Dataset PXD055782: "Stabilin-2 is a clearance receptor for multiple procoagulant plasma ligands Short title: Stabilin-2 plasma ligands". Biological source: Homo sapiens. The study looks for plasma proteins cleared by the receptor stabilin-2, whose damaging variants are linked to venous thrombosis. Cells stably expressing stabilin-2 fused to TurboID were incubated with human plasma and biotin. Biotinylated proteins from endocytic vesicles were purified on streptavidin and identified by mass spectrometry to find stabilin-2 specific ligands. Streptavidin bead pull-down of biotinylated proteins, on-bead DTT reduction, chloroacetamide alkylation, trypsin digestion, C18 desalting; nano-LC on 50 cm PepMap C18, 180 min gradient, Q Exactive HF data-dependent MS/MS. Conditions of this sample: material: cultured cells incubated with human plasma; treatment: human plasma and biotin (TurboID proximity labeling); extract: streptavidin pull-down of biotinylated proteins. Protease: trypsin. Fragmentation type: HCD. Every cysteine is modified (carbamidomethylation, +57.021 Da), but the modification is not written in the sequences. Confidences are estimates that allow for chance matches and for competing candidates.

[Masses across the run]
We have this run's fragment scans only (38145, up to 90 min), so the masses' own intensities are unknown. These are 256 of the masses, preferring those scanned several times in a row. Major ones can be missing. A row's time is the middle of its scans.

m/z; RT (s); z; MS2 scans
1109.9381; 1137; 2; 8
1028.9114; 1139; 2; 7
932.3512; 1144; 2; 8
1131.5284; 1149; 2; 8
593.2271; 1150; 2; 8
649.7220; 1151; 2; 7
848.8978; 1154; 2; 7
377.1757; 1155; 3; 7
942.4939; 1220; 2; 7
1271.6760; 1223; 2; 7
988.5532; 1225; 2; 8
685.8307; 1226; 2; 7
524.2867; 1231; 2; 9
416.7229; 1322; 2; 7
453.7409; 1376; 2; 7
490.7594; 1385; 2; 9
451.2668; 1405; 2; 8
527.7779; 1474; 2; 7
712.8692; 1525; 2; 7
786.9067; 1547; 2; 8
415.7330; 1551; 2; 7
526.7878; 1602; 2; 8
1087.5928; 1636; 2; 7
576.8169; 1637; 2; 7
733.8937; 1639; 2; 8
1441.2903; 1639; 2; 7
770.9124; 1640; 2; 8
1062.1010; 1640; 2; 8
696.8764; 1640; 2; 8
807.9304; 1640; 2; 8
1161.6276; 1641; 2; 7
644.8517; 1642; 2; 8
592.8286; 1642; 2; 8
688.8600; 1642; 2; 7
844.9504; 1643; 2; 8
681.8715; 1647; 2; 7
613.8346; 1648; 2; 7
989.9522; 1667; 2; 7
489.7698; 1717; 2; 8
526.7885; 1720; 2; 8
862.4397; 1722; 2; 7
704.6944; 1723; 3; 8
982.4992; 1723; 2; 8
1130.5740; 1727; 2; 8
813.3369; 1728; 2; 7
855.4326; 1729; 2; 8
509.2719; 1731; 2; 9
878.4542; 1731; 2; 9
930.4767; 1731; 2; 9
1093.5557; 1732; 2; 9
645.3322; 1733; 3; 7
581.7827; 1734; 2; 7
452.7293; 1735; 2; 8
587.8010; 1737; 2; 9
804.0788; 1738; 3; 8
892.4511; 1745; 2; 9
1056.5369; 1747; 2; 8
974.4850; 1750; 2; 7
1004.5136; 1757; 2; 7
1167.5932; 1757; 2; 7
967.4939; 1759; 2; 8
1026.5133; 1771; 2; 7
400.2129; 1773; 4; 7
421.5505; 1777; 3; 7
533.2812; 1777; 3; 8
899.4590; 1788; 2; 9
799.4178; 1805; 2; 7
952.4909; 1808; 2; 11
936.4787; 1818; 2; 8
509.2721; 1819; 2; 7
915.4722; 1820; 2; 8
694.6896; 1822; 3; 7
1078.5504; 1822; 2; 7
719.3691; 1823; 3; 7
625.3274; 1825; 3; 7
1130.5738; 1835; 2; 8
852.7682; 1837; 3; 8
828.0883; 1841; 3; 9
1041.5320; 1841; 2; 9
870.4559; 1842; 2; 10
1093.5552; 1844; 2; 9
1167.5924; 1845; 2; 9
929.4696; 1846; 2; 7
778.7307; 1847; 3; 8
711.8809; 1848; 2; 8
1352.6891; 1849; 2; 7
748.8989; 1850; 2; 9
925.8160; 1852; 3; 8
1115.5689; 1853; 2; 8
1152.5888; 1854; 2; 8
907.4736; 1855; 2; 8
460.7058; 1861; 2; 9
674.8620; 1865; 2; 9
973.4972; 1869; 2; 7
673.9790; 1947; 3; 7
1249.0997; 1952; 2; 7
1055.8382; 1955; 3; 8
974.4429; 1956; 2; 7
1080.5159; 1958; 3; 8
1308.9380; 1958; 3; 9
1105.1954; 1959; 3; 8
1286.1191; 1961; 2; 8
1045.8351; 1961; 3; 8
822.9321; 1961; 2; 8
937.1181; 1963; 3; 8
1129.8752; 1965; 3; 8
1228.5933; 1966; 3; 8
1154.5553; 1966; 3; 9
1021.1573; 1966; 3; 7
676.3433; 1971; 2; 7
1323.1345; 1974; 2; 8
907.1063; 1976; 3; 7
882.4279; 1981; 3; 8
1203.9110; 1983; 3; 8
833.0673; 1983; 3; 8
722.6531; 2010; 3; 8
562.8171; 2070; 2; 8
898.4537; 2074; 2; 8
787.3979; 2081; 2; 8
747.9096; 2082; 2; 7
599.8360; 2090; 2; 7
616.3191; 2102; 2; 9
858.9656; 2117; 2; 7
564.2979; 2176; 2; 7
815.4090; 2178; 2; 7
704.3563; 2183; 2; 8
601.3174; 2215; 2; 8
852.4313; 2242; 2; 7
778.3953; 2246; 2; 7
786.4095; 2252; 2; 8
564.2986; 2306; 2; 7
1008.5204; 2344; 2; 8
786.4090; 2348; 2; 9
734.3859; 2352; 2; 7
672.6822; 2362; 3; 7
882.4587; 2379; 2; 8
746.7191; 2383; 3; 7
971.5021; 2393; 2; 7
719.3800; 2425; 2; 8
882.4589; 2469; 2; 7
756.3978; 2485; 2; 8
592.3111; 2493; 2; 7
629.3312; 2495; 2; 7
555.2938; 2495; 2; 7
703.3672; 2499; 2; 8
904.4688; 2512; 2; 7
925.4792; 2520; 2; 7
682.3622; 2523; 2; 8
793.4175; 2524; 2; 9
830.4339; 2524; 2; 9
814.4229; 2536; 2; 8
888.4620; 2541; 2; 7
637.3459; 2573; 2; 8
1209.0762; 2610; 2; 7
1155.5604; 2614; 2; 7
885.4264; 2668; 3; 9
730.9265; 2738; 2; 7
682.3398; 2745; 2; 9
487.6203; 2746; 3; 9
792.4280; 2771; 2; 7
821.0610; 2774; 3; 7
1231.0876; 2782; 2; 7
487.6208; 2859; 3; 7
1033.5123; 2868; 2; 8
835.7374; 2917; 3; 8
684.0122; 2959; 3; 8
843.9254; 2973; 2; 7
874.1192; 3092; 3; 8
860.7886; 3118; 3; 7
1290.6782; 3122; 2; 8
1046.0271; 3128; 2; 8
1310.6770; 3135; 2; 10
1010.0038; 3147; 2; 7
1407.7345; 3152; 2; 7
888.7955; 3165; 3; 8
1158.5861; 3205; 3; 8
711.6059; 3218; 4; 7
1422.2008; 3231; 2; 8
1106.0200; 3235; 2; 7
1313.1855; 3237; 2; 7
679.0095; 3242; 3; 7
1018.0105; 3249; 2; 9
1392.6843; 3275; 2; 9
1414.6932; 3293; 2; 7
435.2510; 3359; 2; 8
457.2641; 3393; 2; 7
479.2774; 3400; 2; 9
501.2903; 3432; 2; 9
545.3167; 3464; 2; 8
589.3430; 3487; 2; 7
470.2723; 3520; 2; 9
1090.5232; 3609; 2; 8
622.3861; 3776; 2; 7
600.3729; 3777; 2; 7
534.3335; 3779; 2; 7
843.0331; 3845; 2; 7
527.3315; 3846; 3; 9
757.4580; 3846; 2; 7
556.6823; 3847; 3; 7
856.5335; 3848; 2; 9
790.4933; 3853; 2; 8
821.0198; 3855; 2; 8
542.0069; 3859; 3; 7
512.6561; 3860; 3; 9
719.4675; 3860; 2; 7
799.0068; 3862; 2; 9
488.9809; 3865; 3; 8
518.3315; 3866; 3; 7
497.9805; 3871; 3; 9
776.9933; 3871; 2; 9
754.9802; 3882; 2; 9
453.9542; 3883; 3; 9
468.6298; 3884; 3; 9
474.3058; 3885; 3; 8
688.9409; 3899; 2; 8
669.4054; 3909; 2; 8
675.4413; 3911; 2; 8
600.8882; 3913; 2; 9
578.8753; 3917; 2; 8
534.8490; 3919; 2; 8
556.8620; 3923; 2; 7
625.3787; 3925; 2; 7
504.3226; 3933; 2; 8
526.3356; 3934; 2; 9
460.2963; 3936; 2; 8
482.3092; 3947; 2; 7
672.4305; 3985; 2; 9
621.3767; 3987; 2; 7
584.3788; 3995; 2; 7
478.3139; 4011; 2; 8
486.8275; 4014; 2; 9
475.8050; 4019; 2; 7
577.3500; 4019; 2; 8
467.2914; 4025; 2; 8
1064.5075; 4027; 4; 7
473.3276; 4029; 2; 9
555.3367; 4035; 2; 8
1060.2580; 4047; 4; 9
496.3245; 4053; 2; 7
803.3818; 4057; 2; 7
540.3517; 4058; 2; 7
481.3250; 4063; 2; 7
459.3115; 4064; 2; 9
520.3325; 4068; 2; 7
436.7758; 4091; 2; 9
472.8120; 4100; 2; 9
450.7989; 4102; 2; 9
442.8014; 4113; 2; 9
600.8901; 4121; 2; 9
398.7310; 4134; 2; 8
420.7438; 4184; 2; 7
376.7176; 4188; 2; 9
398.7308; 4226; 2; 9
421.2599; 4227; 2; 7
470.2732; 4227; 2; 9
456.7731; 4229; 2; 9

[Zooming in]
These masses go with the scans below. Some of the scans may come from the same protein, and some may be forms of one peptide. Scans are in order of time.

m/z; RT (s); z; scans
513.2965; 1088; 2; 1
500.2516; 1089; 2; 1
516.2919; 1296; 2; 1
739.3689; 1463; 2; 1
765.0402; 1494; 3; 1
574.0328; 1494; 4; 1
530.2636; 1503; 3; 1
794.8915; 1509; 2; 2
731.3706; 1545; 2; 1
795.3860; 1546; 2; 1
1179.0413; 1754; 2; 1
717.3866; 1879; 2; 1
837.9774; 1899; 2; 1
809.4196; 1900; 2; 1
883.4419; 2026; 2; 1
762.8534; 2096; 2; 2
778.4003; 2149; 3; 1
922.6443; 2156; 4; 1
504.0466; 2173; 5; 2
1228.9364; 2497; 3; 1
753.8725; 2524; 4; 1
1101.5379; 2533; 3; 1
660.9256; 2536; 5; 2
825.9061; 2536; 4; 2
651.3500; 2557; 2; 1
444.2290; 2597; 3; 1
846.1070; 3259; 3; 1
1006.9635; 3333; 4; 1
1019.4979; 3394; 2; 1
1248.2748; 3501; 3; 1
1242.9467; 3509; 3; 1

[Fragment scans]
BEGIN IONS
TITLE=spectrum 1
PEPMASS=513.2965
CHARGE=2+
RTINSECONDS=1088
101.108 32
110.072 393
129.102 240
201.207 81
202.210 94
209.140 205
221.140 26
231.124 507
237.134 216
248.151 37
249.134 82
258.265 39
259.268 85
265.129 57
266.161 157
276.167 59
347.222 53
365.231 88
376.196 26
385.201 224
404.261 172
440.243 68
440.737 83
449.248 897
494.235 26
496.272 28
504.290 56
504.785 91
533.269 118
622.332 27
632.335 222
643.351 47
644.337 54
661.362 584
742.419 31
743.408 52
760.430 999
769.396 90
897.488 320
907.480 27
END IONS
Ion assignments: a1 101.108 | immonium H 110.072 | y1-H2O 129.102 | int HV-CO 209.140 | int HV 237.134 | b2-H2O 248.151 | b2-NH3 249.134 | b2 266.161 | b3-H2O 347.222 | b3 365.231 | y3 404.261 | b7²⁺ 440.243 | y7-NH3²⁺ 440.737 | y7²⁺ 449.248 | int HVQE 494.235 | precursor-H2O²⁺ 504.290 | precursor-NH3²⁺ 504.785 | b5 622.332 | y5-H2O 643.351 | y5-NH3 644.337 | y5 661.362 | y6-H2O 742.419 | y6-NH3 743.408 | y6 760.430 | y7 897.488
Top candidate: KHVQETRK (confidence 0.99)
From: Transport and Golgi organization protein 1 homolog (MIA3, Q5JRA6)

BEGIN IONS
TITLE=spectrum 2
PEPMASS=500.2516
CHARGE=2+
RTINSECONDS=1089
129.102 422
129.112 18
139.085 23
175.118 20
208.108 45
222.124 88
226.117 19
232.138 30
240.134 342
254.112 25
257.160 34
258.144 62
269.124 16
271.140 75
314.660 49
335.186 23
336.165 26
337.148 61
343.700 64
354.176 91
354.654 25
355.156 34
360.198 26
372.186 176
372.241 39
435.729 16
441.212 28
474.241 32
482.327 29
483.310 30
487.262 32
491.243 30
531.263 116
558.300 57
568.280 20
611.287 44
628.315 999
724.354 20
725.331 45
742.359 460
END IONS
Ion assignments: immonium R 129.112 | y1 175.118 | b4-H2O²⁺ 226.117 | y2 232.138 | b2-H2O 240.134 | b2 258.144 | int NPG 269.124 | y6²⁺ 314.660 | b3-H2O 354.176 | b3-NH3 355.156 | y3 360.198 | b3 372.186 | y8²⁺ 435.729 | y4 474.241 | precursor-H2O²⁺ 491.243 | y5 531.263 | y6-NH3 611.287 | y6 628.315 | y7-NH3 725.331 | y7 742.359
Top candidate: EKNPGNQGR (confidence 0.99)
From: Transport and Golgi organization protein 1 homolog (MIA3, Q5JRA6)

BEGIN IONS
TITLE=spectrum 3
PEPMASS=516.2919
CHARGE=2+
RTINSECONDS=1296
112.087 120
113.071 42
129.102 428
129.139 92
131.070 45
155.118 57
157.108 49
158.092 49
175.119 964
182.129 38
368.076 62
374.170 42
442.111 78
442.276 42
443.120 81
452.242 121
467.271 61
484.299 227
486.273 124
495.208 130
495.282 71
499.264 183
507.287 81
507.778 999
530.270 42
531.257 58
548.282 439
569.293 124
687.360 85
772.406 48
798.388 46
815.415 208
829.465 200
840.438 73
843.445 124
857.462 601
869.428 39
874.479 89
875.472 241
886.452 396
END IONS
Ion assignments: immonium R-NH3 112.087 | y1-H2O 157.108 | y1-NH3 158.092 | y1 175.119 | b2-H2O 182.129 | int PFE 374.170 | y7²⁺ 452.242 | b4-NH3 467.271 | b4 484.299 | precursor-H2O²⁺ 507.287 | precursor-NH3²⁺ 507.778 | y4-H2O 530.270 | y4-NH3 531.257 | y4 548.282 | y5-NH3 687.360 | y6-NH3 815.415 | a7 829.465 | b7-NH3 840.438 | b7 857.462 | y7-NH3 886.452
Top candidate: KAQRPFER (confidence 0.90)
From: Transport and Golgi organization protein 1 homolog (MIA3, Q5JRA6)

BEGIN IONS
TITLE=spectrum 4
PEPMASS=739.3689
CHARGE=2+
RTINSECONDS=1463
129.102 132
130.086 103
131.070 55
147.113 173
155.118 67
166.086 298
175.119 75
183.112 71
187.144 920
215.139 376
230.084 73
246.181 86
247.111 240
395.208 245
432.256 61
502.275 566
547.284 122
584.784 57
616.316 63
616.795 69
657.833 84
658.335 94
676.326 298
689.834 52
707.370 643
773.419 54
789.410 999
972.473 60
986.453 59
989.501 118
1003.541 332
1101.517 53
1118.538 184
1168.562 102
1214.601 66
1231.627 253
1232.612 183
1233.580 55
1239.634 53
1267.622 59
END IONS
Ion assignments: y1-H2O 129.102 | y1-NH3 130.086 | y1 147.113 | b2-CH4SO 183.112 | y2 246.181 | b2 247.111 | y10²⁺ 616.316 | y11-CH4SO²⁺ 657.833 | y11-CH4SO²⁺ isotope 658.335 | y11²⁺ 689.834 | precursor-CH4SO²⁺ 707.370 | y6 773.419 | y8-NH3 972.473 | y8 989.501 | y9-NH3 1101.517 | y9 1118.538 | b10-CH4SO 1168.562 | y10-NH3 1214.601 | y10 1231.627 | b11-CH4SO 1267.622
Top candidate: VM(+15.99)LESEREQNVK (confidence 0.99)
From: Transport and Golgi organization protein 1 homolog (MIA3, Q5JRA6)

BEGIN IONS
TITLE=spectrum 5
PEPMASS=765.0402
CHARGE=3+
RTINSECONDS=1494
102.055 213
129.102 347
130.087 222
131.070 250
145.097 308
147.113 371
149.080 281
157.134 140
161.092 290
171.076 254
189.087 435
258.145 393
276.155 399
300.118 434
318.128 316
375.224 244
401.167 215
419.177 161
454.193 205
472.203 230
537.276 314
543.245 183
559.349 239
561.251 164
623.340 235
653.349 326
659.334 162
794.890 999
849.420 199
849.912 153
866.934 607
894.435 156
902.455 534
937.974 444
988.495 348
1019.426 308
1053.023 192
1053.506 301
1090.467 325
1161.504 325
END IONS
Ion assignments: immonium E 102.055 | y1-H2O 129.102 | y1-NH3 130.087 | y1 147.113 | a2 161.092 | b2-H2O 171.076 | b2 189.087 | y2-H2O 258.145 | y2 276.155 | b3-H2O 300.118 | b3 318.128 | y3 375.224 | b4-H2O 401.167 | b4 419.177 | b5-H2O 472.203 | b6-H2O 543.245 | b6 561.251 | y19³⁺ 659.334 | y16²⁺ 866.934 | y17²⁺ 902.455 | y18²⁺ 937.974 | y19²⁺ 988.495 | y20²⁺ 1053.023
Top candidate: TSETAAKGVNTGGREPNTM(+15.99)VEK (confidence 0.90)
From: Transport and Golgi organization protein 1 homolog (MIA3, Q5JRA6)

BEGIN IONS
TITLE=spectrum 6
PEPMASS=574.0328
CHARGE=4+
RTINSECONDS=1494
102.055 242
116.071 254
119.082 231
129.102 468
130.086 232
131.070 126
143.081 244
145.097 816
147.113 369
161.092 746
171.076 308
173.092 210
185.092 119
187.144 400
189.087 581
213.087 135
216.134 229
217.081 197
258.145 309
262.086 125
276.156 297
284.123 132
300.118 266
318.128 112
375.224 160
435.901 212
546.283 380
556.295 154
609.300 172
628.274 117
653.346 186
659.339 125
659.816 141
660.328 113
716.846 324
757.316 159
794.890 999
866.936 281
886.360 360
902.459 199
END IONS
Ion assignments: -
Top candidate: not identified

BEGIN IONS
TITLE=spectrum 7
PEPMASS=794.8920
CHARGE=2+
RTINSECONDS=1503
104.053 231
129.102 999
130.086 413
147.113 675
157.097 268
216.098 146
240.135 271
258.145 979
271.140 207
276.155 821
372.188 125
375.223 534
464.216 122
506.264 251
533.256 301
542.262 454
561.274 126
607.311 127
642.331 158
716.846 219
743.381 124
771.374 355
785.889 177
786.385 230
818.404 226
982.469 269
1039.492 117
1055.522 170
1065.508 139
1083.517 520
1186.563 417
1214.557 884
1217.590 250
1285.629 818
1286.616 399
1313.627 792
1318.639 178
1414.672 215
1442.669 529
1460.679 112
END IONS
Compared with scan 5, the neutral mass is about 704.33 Da lighter. The peaks in common include that scan's y1, y2 and y3.
Ion assignments: immonium M 104.053 | a2 129.102 | y1-NH3 130.086 | y1 147.113 | b2 157.097 | int NT 216.098 | y2-H2O 258.145 | b3 271.140 | y2 276.155 | b4 372.188 | y3 375.223 | y4 506.264 | b11-H2O²⁺ 533.256 | b11²⁺ 542.262 | y5 607.311 | b7 642.331 | y13²⁺ 716.846 | a8 743.381 | b8 771.374 | precursor-H2O²⁺ 785.889 | precursor-H2O²⁺ isotope 786.385 | y7 818.404 | b10 982.469 | a11 1055.522 | b11-H2O 1065.508 | b11 1083.517 | a12 1186.563 | b12 1214.557 | y11 1217.590 | a13 1285.629 | b13 1313.627 | y12 1318.639 | y13-H2O 1414.672 | b14 1442.669
Top candidate: GVNTGGREPNTMVEK (confidence 0.99)
From: Transport and Golgi organization protein 1 homolog (MIA3, Q5JRA6)

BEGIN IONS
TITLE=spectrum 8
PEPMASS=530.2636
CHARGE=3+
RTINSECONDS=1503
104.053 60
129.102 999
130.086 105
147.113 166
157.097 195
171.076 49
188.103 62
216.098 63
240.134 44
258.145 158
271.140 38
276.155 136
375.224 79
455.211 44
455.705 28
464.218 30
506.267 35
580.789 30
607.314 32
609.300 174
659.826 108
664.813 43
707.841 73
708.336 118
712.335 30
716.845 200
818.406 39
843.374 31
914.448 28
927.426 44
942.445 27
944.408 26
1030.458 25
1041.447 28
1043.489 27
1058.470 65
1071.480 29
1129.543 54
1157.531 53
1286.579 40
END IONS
Same neutral mass as scan 7, in a different charge state and at about the same time. Recurring here: scan 7's b3, y1, y2, y3, y4, y5, y7 and y13²⁺.
Ion assignments: immonium M 104.053 | a2 129.102 | y1-NH3 130.086 | y1 147.113 | b2 157.097 | int NT-CO 188.103 | int NT 216.098 | y2-H2O 258.145 | b3 271.140 | y2 276.155 | y3 375.224 | y4 506.267 | y10²⁺ 580.789 | y5 607.314 | y11²⁺ 609.300 | y12²⁺ 659.826 | y13-H2O²⁺ 707.841 | y13-NH3²⁺ 708.336 | y13²⁺ 716.845 | y7 818.406
Top candidate: GVNTGGREPNTMVEK (confidence 0.99)
From: Transport and Golgi organization protein 1 homolog (MIA3, Q5JRA6)

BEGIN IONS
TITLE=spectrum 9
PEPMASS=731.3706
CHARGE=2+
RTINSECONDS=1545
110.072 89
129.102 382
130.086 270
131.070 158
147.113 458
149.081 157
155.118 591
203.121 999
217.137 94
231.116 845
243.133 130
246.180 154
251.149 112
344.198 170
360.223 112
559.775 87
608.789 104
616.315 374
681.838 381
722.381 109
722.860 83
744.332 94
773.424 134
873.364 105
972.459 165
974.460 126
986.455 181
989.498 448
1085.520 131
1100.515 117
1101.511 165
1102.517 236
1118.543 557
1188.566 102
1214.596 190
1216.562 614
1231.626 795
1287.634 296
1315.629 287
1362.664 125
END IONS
Against scan 4, the neutral mass is about 16.00 Da lighter. Shared peaks include that scan's y1, y2, y6, y8, y9, y10 and y10²⁺. Shifted by that mass, divided by the ion's charge: that scan's b2 to 231.116, y11²⁺ to 681.838.
Ion assignments: y1-H2O 129.102 | y1-NH3 130.086 | y1 147.113 | a2 203.121 | b2 231.116 | int LE 243.133 | y2 246.180 | b3 344.198 | y3 360.223 | y9²⁺ 559.775 | b10²⁺ 608.789 | y10²⁺ 616.315 | y11²⁺ 681.838 | precursor-NH3²⁺ 722.860 | y6 773.424 | b8 974.460 | y8 989.498 | y9-NH3 1101.511 | b9 1102.517 | y9 1118.543 | a10 1188.566 | y10-NH3 1214.596 | b10 1216.562 | y10 1231.626 | a11 1287.634 | b11 1315.629 | y11 1362.664
Top candidate: VMLESEREQNVK (confidence 0.99)
From: Transport and Golgi organization protein 1 homolog (MIA3, Q5JRA6)

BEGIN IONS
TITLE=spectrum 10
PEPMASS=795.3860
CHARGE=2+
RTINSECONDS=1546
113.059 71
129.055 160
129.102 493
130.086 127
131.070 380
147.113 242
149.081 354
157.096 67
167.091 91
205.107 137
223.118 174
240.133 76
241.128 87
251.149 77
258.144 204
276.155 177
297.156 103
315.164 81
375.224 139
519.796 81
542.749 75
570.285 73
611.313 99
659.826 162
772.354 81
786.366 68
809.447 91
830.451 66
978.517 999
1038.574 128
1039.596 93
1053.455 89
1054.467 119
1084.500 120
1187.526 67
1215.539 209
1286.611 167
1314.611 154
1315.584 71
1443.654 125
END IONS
Relative to scan 7, this peptide measures about 0.99 Da heavier. Recurring here: scan 7's b2, y1, y2 and y3. Moved by the same mass, divided by the ion's charge: scan 7's b8 to 772.354, b11 to 1084.500, b11²⁺ to 542.749, b12 to 1215.539, b13 to 1314.611.
Ion assignments: a2 129.102 | y1-NH3 130.086 | y1 147.113 | b2 157.096 | y2-H2O 258.144 | y2 276.155 | y3 375.224 | b11²⁺ 542.749 | y12²⁺ 659.826 | b8 772.354 | b11 1084.500 | b12 1215.539 | a13 1286.611 | b13 1314.611 | b14 1443.654
Top candidate: GVN(+0.98)TGGREPNTMVEK (confidence 0.99)
From: Transport and Golgi organization protein 1 homolog (MIA3, Q5JRA6)

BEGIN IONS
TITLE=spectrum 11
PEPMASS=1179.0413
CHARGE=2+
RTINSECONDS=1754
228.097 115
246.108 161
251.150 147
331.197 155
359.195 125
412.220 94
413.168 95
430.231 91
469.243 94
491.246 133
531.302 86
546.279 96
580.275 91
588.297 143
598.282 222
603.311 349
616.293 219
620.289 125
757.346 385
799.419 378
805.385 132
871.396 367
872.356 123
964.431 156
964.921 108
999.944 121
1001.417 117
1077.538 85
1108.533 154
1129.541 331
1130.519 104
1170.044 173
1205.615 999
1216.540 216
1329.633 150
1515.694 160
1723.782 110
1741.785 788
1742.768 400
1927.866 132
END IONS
Ion assignments: b3-H2O 228.097 | b3 246.108 | a4 331.197 | b4 359.195 | b5-H2O 412.220 | int GEPE 413.168 | b5 430.231 | b6-H2O 469.243 | y4 491.246 | a7 588.297 | b7-H2O 598.282 | b7 616.293 | y5 620.289 | y6 757.346 | y15²⁺ 871.396 | y17²⁺ 964.431 | y18²⁺ 999.944 | y8 1001.417 | precursor-H2O²⁺ 1170.044 | y10 1216.540 | y11 1329.633 | y13 1515.694 | y15-H2O 1723.782 | y15 1741.785 | y17 1927.866
Top candidate: TSGLAGEPEGELSKEDHENTEK (confidence 0.99)
From: Transport and Golgi organization protein 1 homolog (MIA3, Q5JRA6)

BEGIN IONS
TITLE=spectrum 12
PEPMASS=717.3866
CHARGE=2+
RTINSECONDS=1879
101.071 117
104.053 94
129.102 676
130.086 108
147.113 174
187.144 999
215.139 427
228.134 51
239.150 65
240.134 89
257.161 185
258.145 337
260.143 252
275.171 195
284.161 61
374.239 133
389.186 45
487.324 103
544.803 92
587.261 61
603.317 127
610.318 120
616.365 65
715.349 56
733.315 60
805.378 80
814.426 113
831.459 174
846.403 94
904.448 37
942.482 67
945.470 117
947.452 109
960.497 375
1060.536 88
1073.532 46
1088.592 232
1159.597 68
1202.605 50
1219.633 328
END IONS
Ion assignments: immonium Q 101.071 | immonium M 104.053 | y1-H2O 129.102 | y1-NH3 130.086 | y1 147.113 | a2 187.144 | b2 215.139 | int VQ 228.134 | y2-H2O 257.161 | y2-NH3 258.145 | int MK 260.143 | y2 275.171 | y3 374.239 | int MKE 389.186 | y4 487.324 | y9²⁺ 544.803 | b5 603.317 | y10²⁺ 610.318 | y5 616.365 | y7-NH3 814.426 | y7 831.459 | y8-H2O 942.482 | b8 947.452 | y8 960.497 | b9 1060.536 | y9 1088.592 | b10 1159.597 | y10-NH3 1202.605 | y10 1219.633
Top candidate: TIMKENTELVQK (confidence 0.99)
From: Transport and Golgi organization protein 1 homolog (MIA3, Q5JRA6)

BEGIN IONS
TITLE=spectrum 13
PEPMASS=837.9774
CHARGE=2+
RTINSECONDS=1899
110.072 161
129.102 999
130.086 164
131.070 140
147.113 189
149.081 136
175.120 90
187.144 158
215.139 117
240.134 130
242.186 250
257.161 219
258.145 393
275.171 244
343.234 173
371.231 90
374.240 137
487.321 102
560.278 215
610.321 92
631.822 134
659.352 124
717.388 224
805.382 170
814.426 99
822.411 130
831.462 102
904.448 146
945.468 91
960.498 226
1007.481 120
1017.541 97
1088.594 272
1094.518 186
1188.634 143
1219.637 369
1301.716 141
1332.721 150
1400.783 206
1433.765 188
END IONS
Relative to scan 12, the neutral mass is about 241.18 Da heavier. Shared peaks include scan 12's y2, y3, y4, y7, y8, y9, y10 and y10²⁺. Moved by the same mass: scan 12's b8 to 1188.634 (b10 here), b9 to 1301.716 (b11 here), b10 to 1400.783 (b12 here).
Ion assignments: y1-H2O 129.102 | y1-NH3 130.086 | y1 147.113 | int TI-CO 187.144 | int TI 215.139 | b2 242.186 | y2-H2O 257.161 | y2-NH3 258.145 | y2 275.171 | b3 343.234 | y3 374.240 | y4 487.321 | y10²⁺ 610.321 | y12²⁺ 717.388 | y7-NH3 814.426 | y7 831.462 | y8 960.498 | y9 1088.594 | b10 1188.634 | y10 1219.637 | b11 1301.716 | y11 1332.721 | b12 1400.783 | y12 1433.765
Top candidate: LKTIMKENTELVQK (confidence 0.99)
From: Transport and Golgi organization protein 1 homolog (MIA3, Q5JRA6)
Probable second peptide in the scan: NNYRNAHSATTWSGQYVGGAEAR, charge 3, m/z 837.39; its peaks: y1 175.120 | y6 560.278 | y7 659.352 | y8 822.411 | y11 1094.518

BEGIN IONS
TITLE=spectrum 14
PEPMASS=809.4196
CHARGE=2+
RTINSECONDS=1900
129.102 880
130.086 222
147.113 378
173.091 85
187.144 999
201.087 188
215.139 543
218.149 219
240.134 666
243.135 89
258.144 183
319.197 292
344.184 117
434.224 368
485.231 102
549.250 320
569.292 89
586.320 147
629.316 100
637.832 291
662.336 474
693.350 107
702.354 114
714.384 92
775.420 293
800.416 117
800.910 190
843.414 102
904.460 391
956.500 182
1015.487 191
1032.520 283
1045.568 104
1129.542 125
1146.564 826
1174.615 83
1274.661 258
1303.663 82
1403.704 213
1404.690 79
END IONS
Ion assignments: y1-H2O 129.102 | y1-NH3 130.086 | y1 147.113 | int TA 173.091 | a2 187.144 | b2 215.139 | y2 218.149 | int EK-H2O 240.134 | int LE 243.135 | int EK 258.144 | y3 319.197 | b3 344.184 | y4 434.224 | y5 549.250 | b5-NH3 569.292 | b5 586.320 | y11-NH3²⁺ 629.316 | y11²⁺ 637.832 | y6 662.336 | y12-H2O²⁺ 693.350 | y12²⁺ 702.354 | b6 714.384 | y7 775.420 | precursor-H2O²⁺ 800.416 | precursor-NH3²⁺ 800.910 | b7 843.414 | y8 904.460 | b8 956.500 | y9-NH3 1015.487 | y9 1032.520 | y10-NH3 1129.542 | y10 1146.564 | y11 1274.661 | y12 1403.704
Top candidate: TLEKNQEILDDTAK (confidence 0.99)
From: Transport and Golgi organization protein 1 homolog (MIA3, Q5JRA6)

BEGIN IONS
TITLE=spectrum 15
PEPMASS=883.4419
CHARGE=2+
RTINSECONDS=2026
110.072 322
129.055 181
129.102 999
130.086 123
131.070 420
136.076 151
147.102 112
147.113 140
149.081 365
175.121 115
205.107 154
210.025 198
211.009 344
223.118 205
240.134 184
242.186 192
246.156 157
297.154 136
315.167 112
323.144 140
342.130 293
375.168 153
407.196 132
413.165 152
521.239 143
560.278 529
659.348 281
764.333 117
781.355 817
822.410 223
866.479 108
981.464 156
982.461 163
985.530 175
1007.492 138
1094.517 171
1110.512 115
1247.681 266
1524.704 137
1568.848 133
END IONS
Ion assignments: y1-H2O 129.102 | y1-NH3 130.086 | immonium Y 136.076 | y1 147.113 | b2 242.186 | int PYN 375.168 | y3 407.196 | y4 521.239 | y6-NH3 764.333 | y6 781.355 | y8 981.464 | y8 isotope 982.461 | b9 985.530 | y9 1110.512 | y13 1524.704
Top candidate: LKSAQQESLPYNMEK (confidence 0.99)
From: Transport and Golgi organization protein 1 homolog (MIA3, Q5JRA6)

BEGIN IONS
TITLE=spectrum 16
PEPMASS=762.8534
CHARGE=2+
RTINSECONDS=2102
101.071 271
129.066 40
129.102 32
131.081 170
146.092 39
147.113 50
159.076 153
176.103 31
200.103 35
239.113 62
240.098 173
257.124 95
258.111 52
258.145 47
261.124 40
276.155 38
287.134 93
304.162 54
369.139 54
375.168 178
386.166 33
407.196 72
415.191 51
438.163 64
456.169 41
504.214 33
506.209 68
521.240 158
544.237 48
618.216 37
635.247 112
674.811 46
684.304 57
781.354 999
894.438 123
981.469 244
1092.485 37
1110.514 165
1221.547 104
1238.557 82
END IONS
Compared with scan 15, this peptide measures about 241.18 Da lighter. Recurring here: that scan's y1, y3, y4, y6, y8 and y9.
Ion assignments: immonium Q 101.071 | y1-H2O 129.102 | a2 131.081 | y1 147.113 | b2 159.076 | int AQ 200.103 | int QQ 257.124 | y2-H2O 258.145 | int PY 261.124 | y2 276.155 | b3 287.134 | int PYN 375.168 | int QQE 386.166 | y3 407.196 | b4 415.191 | y4-NH3 504.214 | int PYNM 506.209 | y4 521.240 | b5 544.237 | int PYNME 635.247 | y11-H2O²⁺ 674.811 | y5 684.304 | y6 781.354 | y7 894.438 | y8 981.469 | y9 1110.514 | y10-NH3 1221.547
Top candidate: SAQQESLPYNMEK (confidence 0.99)
From: Transport and Golgi organization protein 1 homolog (MIA3, Q5JRA6)

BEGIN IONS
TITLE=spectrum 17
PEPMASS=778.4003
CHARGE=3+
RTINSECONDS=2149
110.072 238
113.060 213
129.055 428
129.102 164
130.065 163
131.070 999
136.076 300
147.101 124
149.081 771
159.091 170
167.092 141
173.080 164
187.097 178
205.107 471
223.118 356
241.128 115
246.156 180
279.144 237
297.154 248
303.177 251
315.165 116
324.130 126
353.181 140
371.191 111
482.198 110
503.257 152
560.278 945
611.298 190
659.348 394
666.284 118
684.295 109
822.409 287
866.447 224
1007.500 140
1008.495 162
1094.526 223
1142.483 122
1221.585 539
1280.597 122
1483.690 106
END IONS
Ion assignments: immonium H 110.072 | y2 303.177 | y10²⁺ 611.298 | y14-H2O²⁺ 822.409 | y7 866.447 | b18-NH3²⁺ 1007.500 | y10 1221.585
Top candidate: EKTAELNVQVPEEPTHLDQR (confidence 0.60)
From: Transport and Golgi organization protein 1 homolog (MIA3, Q5JRA6), if the peptide is right

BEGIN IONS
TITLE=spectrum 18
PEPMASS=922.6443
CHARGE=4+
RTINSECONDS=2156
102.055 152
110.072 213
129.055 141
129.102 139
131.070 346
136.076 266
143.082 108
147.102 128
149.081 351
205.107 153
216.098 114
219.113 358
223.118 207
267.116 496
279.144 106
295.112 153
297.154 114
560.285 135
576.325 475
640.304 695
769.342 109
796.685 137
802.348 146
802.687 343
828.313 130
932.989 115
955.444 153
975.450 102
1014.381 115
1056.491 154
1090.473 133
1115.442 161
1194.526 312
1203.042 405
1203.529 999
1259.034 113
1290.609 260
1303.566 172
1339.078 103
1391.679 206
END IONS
Ion assignments: immonium E 102.055 | immonium H 110.072 | y1-H2O 129.102 | immonium Y 136.076 | int GSA 216.098 | a2 267.116 | b2 295.112 | y6 640.304 | y7 769.342 | y21³⁺ 802.348 | y21³⁺ isotope 802.687 | y9 955.444 | y10 1056.491 | y21-NH3²⁺ 1194.526 | y21²⁺ 1203.042 | y22-NH3²⁺ 1259.034 | y12 1290.609 | y13 1391.679
Top candidate: YMGTESQGSAAAEPEDDSFHWTPHTSVEPGHSDK (confidence 0.60)
From: Transport and Golgi organization protein 1 homolog (MIA3, Q5JRA6), if the peptide is right

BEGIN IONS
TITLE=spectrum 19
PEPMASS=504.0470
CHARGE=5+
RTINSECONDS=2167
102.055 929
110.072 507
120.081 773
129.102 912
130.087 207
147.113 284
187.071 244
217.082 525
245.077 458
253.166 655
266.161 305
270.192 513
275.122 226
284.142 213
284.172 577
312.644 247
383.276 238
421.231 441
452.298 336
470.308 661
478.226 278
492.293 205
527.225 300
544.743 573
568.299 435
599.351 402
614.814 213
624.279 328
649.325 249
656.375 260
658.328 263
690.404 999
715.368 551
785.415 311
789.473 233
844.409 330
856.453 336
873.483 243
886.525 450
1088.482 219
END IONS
Ion assignments: immonium E 102.055 | immonium H 110.072 | immonium F 120.081 | y1-H2O 129.102 | y1-NH3 130.087 | y1 147.113 | int EG 187.071 | int SE 217.082 | int ED 245.077 | b2-NH3 253.166 | y2-H2O 266.161 | b2 270.192 | y2 284.172 | b3 383.276 | y3 421.231 | b4-H2O 452.298 | b4 470.308 | y7-H2O²⁺ 478.226 | y8²⁺ 544.743 | y4 568.299 | b5 599.351 | b11²⁺ 614.814 | b12-H2O²⁺ 649.325 | b6 656.375 | b12²⁺ 658.328 | y5 715.368 | b7 785.415 | y6 844.409 | b8 856.453 | y8 1088.482
Top candidate: IRLSEGEAKEDSLDEEFFHHK (confidence 0.99)
From: Transport and Golgi organization protein 1 homolog (MIA3, Q5JRA6)

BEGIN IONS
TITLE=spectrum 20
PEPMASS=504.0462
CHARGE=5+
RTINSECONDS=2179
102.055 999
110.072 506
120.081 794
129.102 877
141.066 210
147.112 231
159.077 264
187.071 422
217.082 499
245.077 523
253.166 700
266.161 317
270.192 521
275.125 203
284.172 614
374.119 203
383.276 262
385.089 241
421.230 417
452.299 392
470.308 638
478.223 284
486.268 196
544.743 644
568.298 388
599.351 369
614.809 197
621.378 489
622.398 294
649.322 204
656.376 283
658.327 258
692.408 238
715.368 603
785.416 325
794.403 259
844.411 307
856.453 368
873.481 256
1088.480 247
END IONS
Same precursor as scan 19 and at about the same time. Shared peaks include scan 19's y1, y2, y3, y4, y5, y6, y8 and y8²⁺.
Ion assignments: immonium E 102.055 | immonium H 110.072 | immonium F 120.081 | y1-H2O 129.102 | y1 147.112 | int EG-CO 159.077 | int EG 187.071 | int SE 217.082 | int ED 245.077 | b2-NH3 253.166 | y2-H2O 266.161 | b2 270.192 | int HH 275.125 | y2 284.172 | int DEE 374.119 | b3 383.276 | y3 421.230 | b4-H2O 452.299 | b4 470.308 | y7-H2O²⁺ 478.223 | int RLSE 486.268 | y8²⁺ 544.743 | y4 568.298 | b5 599.351 | b11²⁺ 614.809 | b12-H2O²⁺ 649.322 | b6 656.376 | b12²⁺ 658.327 | y5 715.368 | b7 785.416 | y6 844.411 | b8 856.453 | y8 1088.480
Top candidate: IRLSEGEAKEDSLDEEFFHHK (confidence 0.99)
From: Transport and Golgi organization protein 1 homolog (MIA3, Q5JRA6)

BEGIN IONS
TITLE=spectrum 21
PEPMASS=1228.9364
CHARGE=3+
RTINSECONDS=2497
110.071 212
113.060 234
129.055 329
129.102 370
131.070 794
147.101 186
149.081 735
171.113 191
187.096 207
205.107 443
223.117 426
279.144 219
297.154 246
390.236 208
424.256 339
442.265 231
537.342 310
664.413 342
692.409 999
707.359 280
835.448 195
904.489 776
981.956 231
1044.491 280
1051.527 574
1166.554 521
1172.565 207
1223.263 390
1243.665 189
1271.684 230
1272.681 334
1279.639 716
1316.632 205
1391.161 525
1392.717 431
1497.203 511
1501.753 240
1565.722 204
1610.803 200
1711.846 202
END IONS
Ion assignments: immonium H 110.071 | y1-H2O 129.102 | b2 171.113 | y4 390.236 | b5-H2O 424.256 | b5 442.265 | b6-H2O 537.342 | a7 664.413 | b7 692.409 | y7 707.359 | y8 835.448 | b9 904.489 | y10 1051.527 | y11 1166.554 | precursor-NH3³⁺ 1223.263 | b12 1243.665 | y12 1279.639 | y25²⁺ 1391.161 | y13 1392.717 | y27²⁺ 1497.203 | b14 1501.753 | y28²⁺ 1565.722 | y15 1610.803 | y16 1711.846
Top candidate: AVLGTIHPDPEIEESKQETSMILDSEKTSETAAK (confidence 0.90)
From: Transport and Golgi organization protein 1 homolog (MIA3, Q5JRA6)

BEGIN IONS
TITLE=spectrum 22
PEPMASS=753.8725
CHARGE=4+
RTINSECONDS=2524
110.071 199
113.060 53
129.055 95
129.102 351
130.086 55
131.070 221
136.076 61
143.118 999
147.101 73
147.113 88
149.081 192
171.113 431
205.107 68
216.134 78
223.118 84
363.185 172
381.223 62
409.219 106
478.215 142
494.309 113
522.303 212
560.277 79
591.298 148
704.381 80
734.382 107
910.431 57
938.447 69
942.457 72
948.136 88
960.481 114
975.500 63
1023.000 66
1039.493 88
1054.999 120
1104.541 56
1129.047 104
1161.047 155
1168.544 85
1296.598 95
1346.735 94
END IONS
Compared with scan 21, the neutral mass is about 672.33 Da lighter. The peaks in common include scan 21's b2. Moved by the same mass, divided by the ion's charge: scan 21's y25²⁺ to 1054.999 (y18²⁺ here), y27²⁺ to 1161.047 (y20²⁺ here).
Ion assignments: immonium H 110.071 | y1-H2O 129.102 | y1-NH3 130.086 | a2 143.118 | y1 147.113 | b2 171.113 | int SK 216.134 | y3 363.185 | int GTIH 409.219 | y4 478.215 | y5 591.298 | y6 704.381 | y24³⁺ 910.431 | y8 938.447 | y25³⁺ 948.136 | y9-CH4SO 975.500 | y18-CH4SO²⁺ 1023.000 | y9 1039.493 | y18²⁺ 1054.999 | y10-CH4SO 1104.541 | y20²⁺ 1161.047 | y10 1168.544 | y11 1296.598
Top candidate: AVLGTIHPDPEIEESKQETSM(+15.99)ILDSEK (confidence 0.99)
From: Transport and Golgi organization protein 1 homolog (MIA3, Q5JRA6)

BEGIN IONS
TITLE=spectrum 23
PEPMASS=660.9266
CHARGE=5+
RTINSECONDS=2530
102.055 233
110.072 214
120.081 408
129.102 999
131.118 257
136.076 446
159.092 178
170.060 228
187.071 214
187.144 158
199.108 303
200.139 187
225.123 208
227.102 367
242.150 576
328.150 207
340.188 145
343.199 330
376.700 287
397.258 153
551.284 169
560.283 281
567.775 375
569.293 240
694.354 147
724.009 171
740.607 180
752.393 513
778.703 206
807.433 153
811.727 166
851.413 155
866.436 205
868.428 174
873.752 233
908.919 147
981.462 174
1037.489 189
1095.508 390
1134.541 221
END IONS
Ion assignments: immonium E 102.055 | immonium H 110.072 | immonium F 120.081 | y1-H2O 129.102 | immonium Y 136.076 | int GE 187.071 | int TP 199.108 | b2-NH3 225.123 | int PE 227.102 | b2 242.150 | int TPE 328.150 | int PEL 340.188 | b3 343.199 | y6²⁺ 376.700 | y3 397.258 | b5-H2O 551.284 | b5 569.293 | y6 752.393 | y19³⁺ 778.703 | y20³⁺ 811.727 | y14²⁺ 851.413 | y7 866.436 | y22³⁺ 873.752 | y15²⁺ 908.919 | y8 981.462 | y9 1095.508
Top candidate: IQTPELGEVFQNKDSDYLKNDNPEEHLK (confidence 0.90)
From: Transport and Golgi organization protein 1 homolog (MIA3, Q5JRA6)

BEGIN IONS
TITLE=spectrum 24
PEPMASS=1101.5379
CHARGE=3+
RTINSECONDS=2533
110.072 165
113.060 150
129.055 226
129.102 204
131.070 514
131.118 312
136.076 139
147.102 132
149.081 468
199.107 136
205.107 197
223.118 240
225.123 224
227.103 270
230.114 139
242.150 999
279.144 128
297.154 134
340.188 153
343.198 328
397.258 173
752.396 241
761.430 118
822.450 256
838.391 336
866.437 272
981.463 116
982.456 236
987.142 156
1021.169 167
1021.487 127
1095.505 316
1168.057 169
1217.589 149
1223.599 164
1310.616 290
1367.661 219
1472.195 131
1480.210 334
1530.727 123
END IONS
Ion assignments: immonium H 110.072 | y1-H2O 129.102 | immonium Y 136.076 | int TP 199.107 | b2-NH3 225.123 | int PE 227.103 | int QT 230.114 | b2 242.150 | int PEL 340.188 | b3 343.198 | y3 397.258 | y6 752.396 | y7 866.437 | y8 981.463 | y25³⁺ 987.142 | y17-H2O²⁺ 1021.487 | y9 1095.505 | y19²⁺ 1168.057 | y20²⁺ 1217.589 | y10 1223.599 | y22²⁺ 1310.616 | y25²⁺ 1480.210 | y26²⁺ 1530.727
Top candidate: IQTPELGEVFQN(+0.98)KDSDYLKNDNPEEHLK via the M+1 peak (confidence 0.70); IQTPELGEVFQ(+0.98)NKDSDYLKNDNPEEHLK via the M+1 peak (confidence 0.15)
From: Transport and Golgi organization protein 1 homolog (MIA3, Q5JRA6)

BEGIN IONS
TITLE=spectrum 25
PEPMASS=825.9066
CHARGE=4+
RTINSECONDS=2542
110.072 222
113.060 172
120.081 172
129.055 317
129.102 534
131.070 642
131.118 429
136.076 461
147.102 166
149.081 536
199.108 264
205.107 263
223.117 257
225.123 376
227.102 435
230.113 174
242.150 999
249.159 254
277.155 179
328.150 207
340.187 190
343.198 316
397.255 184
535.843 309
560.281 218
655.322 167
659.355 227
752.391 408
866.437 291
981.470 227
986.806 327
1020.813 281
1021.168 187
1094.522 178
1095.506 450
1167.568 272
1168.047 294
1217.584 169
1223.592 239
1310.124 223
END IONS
Same neutral mass as scan 23, in a different charge state and at about the same time. Shared peaks include scan 23's b2, b3, y3, y6, y7, y8 and y9.
Ion assignments: immonium H 110.072 | immonium F 120.081 | y1-H2O 129.102 | immonium Y 136.076 | int TP 199.108 | b2-NH3 225.123 | int PE 227.102 | int QT 230.113 | b2 242.150 | int YL-CO 249.159 | int YL 277.155 | int TPE 328.150 | int PEL 340.187 | b3 343.198 | y3 397.255 | y6 752.391 | y7 866.437 | y8 981.470 | y25³⁺ 986.806 | y9 1095.506 | y19²⁺ 1167.568 | y10 1223.592 | y22²⁺ 1310.124
Top candidate: IQTPELGEVFQNKDSDYLKNDNPEEHLK (confidence 0.90)
From: Transport and Golgi organization protein 1 homolog (MIA3, Q5JRA6)

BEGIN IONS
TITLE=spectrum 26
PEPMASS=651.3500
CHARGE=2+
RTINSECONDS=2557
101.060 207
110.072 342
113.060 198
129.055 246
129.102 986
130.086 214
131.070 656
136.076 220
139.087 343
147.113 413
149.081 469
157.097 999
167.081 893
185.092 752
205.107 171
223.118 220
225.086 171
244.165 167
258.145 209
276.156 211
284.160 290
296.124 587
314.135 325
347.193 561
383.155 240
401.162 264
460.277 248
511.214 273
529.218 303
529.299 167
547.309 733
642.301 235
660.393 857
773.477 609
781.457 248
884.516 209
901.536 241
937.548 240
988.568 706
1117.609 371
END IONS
Ion assignments: y1-H2O 129.102 | y1-NH3 130.086 | y1 147.113 | a2 157.097 | b2-H2O 167.081 | b2 185.092 | y2-H2O 258.145 | y2 276.156 | b3-H2O 296.124 | b3 314.135 | y3 347.193 | b4-H2O 383.155 | y4 460.277 | b5-H2O 511.214 | y5-H2O 529.299 | y5 547.309 | y6 660.393 | y7 773.477 | y8-NH3 884.516 | y8 901.536 | y9 988.568 | y10 1117.609
Top candidate: (+26.02)-ASESQILSIAEK (confidence 0.90)
From: Transport and Golgi organization protein 1 homolog (MIA3, Q5JRA6)

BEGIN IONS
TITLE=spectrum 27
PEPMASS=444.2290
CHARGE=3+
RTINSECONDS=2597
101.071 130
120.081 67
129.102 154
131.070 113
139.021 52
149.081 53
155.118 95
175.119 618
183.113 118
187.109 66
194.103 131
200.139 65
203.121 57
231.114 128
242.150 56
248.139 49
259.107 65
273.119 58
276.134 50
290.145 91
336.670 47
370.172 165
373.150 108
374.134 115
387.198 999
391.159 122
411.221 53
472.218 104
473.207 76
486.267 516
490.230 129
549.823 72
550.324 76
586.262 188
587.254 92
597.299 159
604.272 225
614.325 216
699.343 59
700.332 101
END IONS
Ion assignments: a1 101.071 | immonium F 120.081 | y1 175.119 | y3²⁺ 194.103 | int LQ 242.150 | a2 248.139 | b2-NH3 259.107 | y2-NH3 273.119 | b2 276.134 | y2 290.145 | y3-NH3 370.172 | b3-H2O 373.150 | b3-NH3 374.134 | y3 387.198 | b3 391.159 | b4-H2O 472.218 | b4-NH3 473.207 | y4 486.267 | b4 490.230 | b5-H2O 586.262 | y5-NH3 597.299 | b5 604.272 | y5 614.325 | b6-H2O 699.343 | b6-NH3 700.332
Top candidate: QFDVNLQVPDR (confidence 0.99)
From: Transport and Golgi organization protein 1 homolog (MIA3, Q5JRA6)

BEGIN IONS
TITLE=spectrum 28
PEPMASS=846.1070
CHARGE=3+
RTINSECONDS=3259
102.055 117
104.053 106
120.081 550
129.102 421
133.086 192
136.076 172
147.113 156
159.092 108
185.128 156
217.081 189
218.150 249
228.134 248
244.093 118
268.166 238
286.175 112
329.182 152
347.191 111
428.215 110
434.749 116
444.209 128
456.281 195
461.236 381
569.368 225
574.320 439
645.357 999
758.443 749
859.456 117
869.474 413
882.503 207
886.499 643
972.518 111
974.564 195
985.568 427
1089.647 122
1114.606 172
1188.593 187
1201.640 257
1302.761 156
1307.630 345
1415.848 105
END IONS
Ion assignments: immonium E 102.055 | immonium M 104.053 | immonium F 120.081 | y1-H2O 129.102 | y1 147.113 | int IA 185.128 | int SE 217.081 | y2 218.150 | int VQ 228.134 | int NE 244.093 | y3-H2O 329.182 | y3 347.191 | int ALNE 428.215 | y8-H2O²⁺ 434.749 | y4-NH3 444.209 | b4 456.281 | y4 461.236 | b5 569.368 | y5 574.320 | y6 645.357 | y7 758.443 | y8-NH3 869.474 | y8 886.499 | b9 972.518 | y9 985.568 | y10 1114.606 | b11 1188.593 | y11 1201.640
Top candidate: LKDVISMNASEFSEVQIALNEAK (confidence 0.99)
From: Transport and Golgi organization protein 1 homolog (MIA3, Q5JRA6)

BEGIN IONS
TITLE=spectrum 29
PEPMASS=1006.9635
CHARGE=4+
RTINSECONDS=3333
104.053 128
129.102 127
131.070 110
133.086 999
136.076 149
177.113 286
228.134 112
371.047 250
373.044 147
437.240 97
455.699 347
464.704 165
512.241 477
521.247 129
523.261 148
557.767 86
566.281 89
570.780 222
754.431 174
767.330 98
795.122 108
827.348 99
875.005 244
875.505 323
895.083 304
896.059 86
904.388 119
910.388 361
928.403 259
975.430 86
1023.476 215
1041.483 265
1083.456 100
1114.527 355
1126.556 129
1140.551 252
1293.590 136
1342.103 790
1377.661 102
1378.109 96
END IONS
Ion assignments: immonium M 104.053 | int GLG 228.134 | int PPLE 437.240 | b9-H2O²⁺ 455.699 | b9²⁺ 464.704 | b10-H2O²⁺ 512.241 | b10²⁺ 521.247 | y4 523.261 | y9²⁺ 557.767 | int PPLEE 566.281 | b11²⁺ 570.780 | y6 767.330 | b8 827.348 | y24³⁺ 895.083 | y7 904.388 | b9-H2O 910.388 | b9 928.403 | b10-H2O 1023.476 | b10 1041.483 | y9 1114.527 | b11 1140.551 | y23²⁺ 1293.590 | y24²⁺ 1342.103
Top candidate: HSTAEETATLVMAPPLEEGLGGAMEEMQPLHEDNFSR (confidence 0.90)
From: Transport and Golgi organization protein 1 homolog (MIA3, Q5JRA6)

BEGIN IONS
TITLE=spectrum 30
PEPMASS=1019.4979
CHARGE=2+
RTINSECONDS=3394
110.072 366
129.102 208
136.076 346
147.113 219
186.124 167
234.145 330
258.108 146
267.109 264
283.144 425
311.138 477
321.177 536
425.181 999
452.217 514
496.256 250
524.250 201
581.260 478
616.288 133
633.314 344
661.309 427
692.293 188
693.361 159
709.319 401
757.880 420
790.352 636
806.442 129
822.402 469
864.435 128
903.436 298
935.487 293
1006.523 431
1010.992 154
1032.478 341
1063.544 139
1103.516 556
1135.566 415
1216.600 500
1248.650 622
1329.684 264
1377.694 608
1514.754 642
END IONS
Ion assignments: immonium H 110.072 | y1-H2O 129.102 | immonium Y 136.076 | y1 147.113 | y2 234.145 | int QE 258.108 | int HE 267.109 | a2 283.144 | b2 311.138 | y3 321.177 | b3 425.181 | y4 452.217 | a4 496.256 | b4 524.250 | y5 581.260 | a5 633.314 | b5 661.309 | y6-NH3 692.293 | y6 709.319 | y13²⁺ 757.880 | b6 790.352 | y7 822.402 | y15²⁺ 864.435 | b7 903.436 | y8 935.487 | y9 1006.523 | precursor-NH3²⁺ 1010.992 | b8 1032.478 | b9 1103.516 | y10 1135.566 | b10 1216.600 | y11 1248.650 | b11 1329.684 | y12 1377.694 | y13 1514.754
Top candidate: YFNVHELEALLQEMSSK (confidence 0.99)
From: Transport and Golgi organization protein 1 homolog (MIA3, Q5JRA6)

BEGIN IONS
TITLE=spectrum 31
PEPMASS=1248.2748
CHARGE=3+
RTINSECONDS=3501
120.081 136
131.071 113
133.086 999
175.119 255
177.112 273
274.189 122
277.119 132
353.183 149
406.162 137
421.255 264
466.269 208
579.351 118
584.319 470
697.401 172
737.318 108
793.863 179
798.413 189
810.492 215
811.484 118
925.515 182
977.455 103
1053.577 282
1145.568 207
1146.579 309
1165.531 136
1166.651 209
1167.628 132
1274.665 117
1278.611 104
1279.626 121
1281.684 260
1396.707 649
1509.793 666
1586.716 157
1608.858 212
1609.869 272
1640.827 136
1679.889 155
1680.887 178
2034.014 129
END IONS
Ion assignments: immonium F 120.081 | y1 175.119 | y2 274.189 | int FE 277.119 | int FEE 406.162 | y3 421.255 | y4 584.319 | y5 697.401 | b13²⁺ 737.318 | b14²⁺ 793.863 | b7 798.413 | y6 810.492 | y7 925.515 | y8 1053.577 | y9 1166.651 | y10 1281.684 | y11 1396.707 | y12 1509.793 | b14 1586.716 | y13 1608.858 | y13 isotope 1609.869 | y14 1679.889 | y14 isotope 1680.887
Top candidate: VAENRDLGM(+15.99)NENNIFEEAAVLDDIQDLIYFVR via the M+1 peak (confidence 0.99)
From: Transport and Golgi organization protein 1 homolog (MIA3, Q5JRA6)

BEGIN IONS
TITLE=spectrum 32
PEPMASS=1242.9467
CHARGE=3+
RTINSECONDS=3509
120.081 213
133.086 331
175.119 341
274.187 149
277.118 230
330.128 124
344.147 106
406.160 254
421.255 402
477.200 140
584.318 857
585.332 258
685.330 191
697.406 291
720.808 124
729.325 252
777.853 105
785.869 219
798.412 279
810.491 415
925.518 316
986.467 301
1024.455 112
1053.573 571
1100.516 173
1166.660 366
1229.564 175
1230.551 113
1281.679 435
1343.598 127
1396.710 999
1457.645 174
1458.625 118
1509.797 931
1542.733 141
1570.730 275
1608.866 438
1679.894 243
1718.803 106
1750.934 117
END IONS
Ion assignments: immonium F 120.081 | y1 175.119 | y2 274.187 | int FE 277.118 | int EEA 330.128 | int LDD 344.147 | int FEE 406.160 | y3 421.255 | int FEEA 477.200 | y4 584.318 | b6 685.330 | y5 697.406 | b13-NH3²⁺ 720.808 | b13²⁺ 729.325 | b14²⁺ 785.869 | b7 798.412 | y6 810.491 | y7 925.518 | b9 986.467 | y8 1053.573 | b10 1100.516 | y9 1166.660 | b11 1229.564 | y10 1281.679 | b12 1343.598 | y11 1396.710 | b13 1457.645 | y12 1509.797 | a14 1542.733 | b14 1570.730 | y13 1608.866 | y14 1679.894 | y15 1750.934
Top candidate: VAENRDLGMNENNIFEEAAVLDDIQDLIYFVR via the M+1 peak (confidence 0.99)
From: Transport and Golgi organization protein 1 homolog (MIA3, Q5JRA6)

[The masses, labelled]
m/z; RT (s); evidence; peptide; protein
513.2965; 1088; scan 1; KHVQETRK; MIA3
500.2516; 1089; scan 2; EKNPGNQGR; MIA3
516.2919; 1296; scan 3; KAQRPFER; MIA3
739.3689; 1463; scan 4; VM(+15.99)LESEREQNVK; MIA3
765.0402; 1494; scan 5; TSETAAKGVNTGGREPNTM(+15.99)VEK; MIA3
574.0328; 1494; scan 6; unlabelled; -
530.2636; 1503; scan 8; GVNTGGREPNTMVEK; MIA3
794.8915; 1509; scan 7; GVNTGGREPNTMVEK; MIA3
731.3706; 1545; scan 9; VMLESEREQNVK; MIA3
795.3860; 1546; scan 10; GVN(+0.98)TGGREPNTMVEK; MIA3
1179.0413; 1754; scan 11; TSGLAGEPEGELSKEDHENTEK; MIA3
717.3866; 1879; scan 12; TIMKENTELVQK; MIA3
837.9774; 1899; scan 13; LKTIMKENTELVQK; MIA3
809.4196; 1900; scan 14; TLEKNQEILDDTAK; MIA3
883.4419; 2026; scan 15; LKSAQQESLPYNMEK; MIA3
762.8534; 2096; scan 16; SAQQESLPYNMEK; MIA3
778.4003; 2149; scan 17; EKTAELNVQVPEEPTHLDQR (uncertain); MIA3, if the peptide is right
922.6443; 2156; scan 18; YMGTESQGSAAAEPEDDSFHWTPHTSVEPGHSDK (uncertain); MIA3, if the peptide is right
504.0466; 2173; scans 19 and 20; IRLSEGEAKEDSLDEEFFHHK; MIA3
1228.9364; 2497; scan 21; AVLGTIHPDPEIEESKQETSMILDSEKTSETAAK; MIA3
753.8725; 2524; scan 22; AVLGTIHPDPEIEESKQETSM(+15.99)ILDSEK; MIA3
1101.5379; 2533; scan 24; IQTPELGEVFQN(+0.98)KDSDYLKNDNPEEHLK via the M+1 peak (uncertain); MIA3
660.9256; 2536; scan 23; IQTPELGEVFQNKDSDYLKNDNPEEHLK; MIA3
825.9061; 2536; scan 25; IQTPELGEVFQNKDSDYLKNDNPEEHLK; MIA3
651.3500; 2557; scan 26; (+26.02)-ASESQILSIAEK; MIA3
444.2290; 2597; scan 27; QFDVNLQVPDR; MIA3
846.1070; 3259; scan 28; LKDVISMNASEFSEVQIALNEAK; MIA3
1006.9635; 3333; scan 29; HSTAEETATLVMAPPLEEGLGGAMEEMQPLHEDNFSR; MIA3
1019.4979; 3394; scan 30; YFNVHELEALLQEMSSK; MIA3
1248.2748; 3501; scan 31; VAENRDLGM(+15.99)NENNIFEEAAVLDDIQDLIYFVR via the M+1 peak; MIA3
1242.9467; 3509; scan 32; VAENRDLGMNENNIFEEAAVLDDIQDLIYFVR via the M+1 peak; MIA3

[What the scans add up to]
- Scans 1, 2, 3, 4, 5, 7, 8, 9, 10, 11, 12, 13, 14, 15, 16, 19, 20, 21, 22, 23, 24, 25, 26, 27, 28, 29, 30, 31 and 32: 22 peptides of Transport and Golgi organization protein 1 homolog (MIA3, Q5JRA6). These scans cover residues 675-695, 744-812, 820-827, 836-885, 942-973, 981-992, 998-1029, 1032-1068, 1220-1233, 1246-1253, 1271-1284, 1288-1299 and 1314-1336 of its 1907 residues. Scans 17 and 18 may belong here too.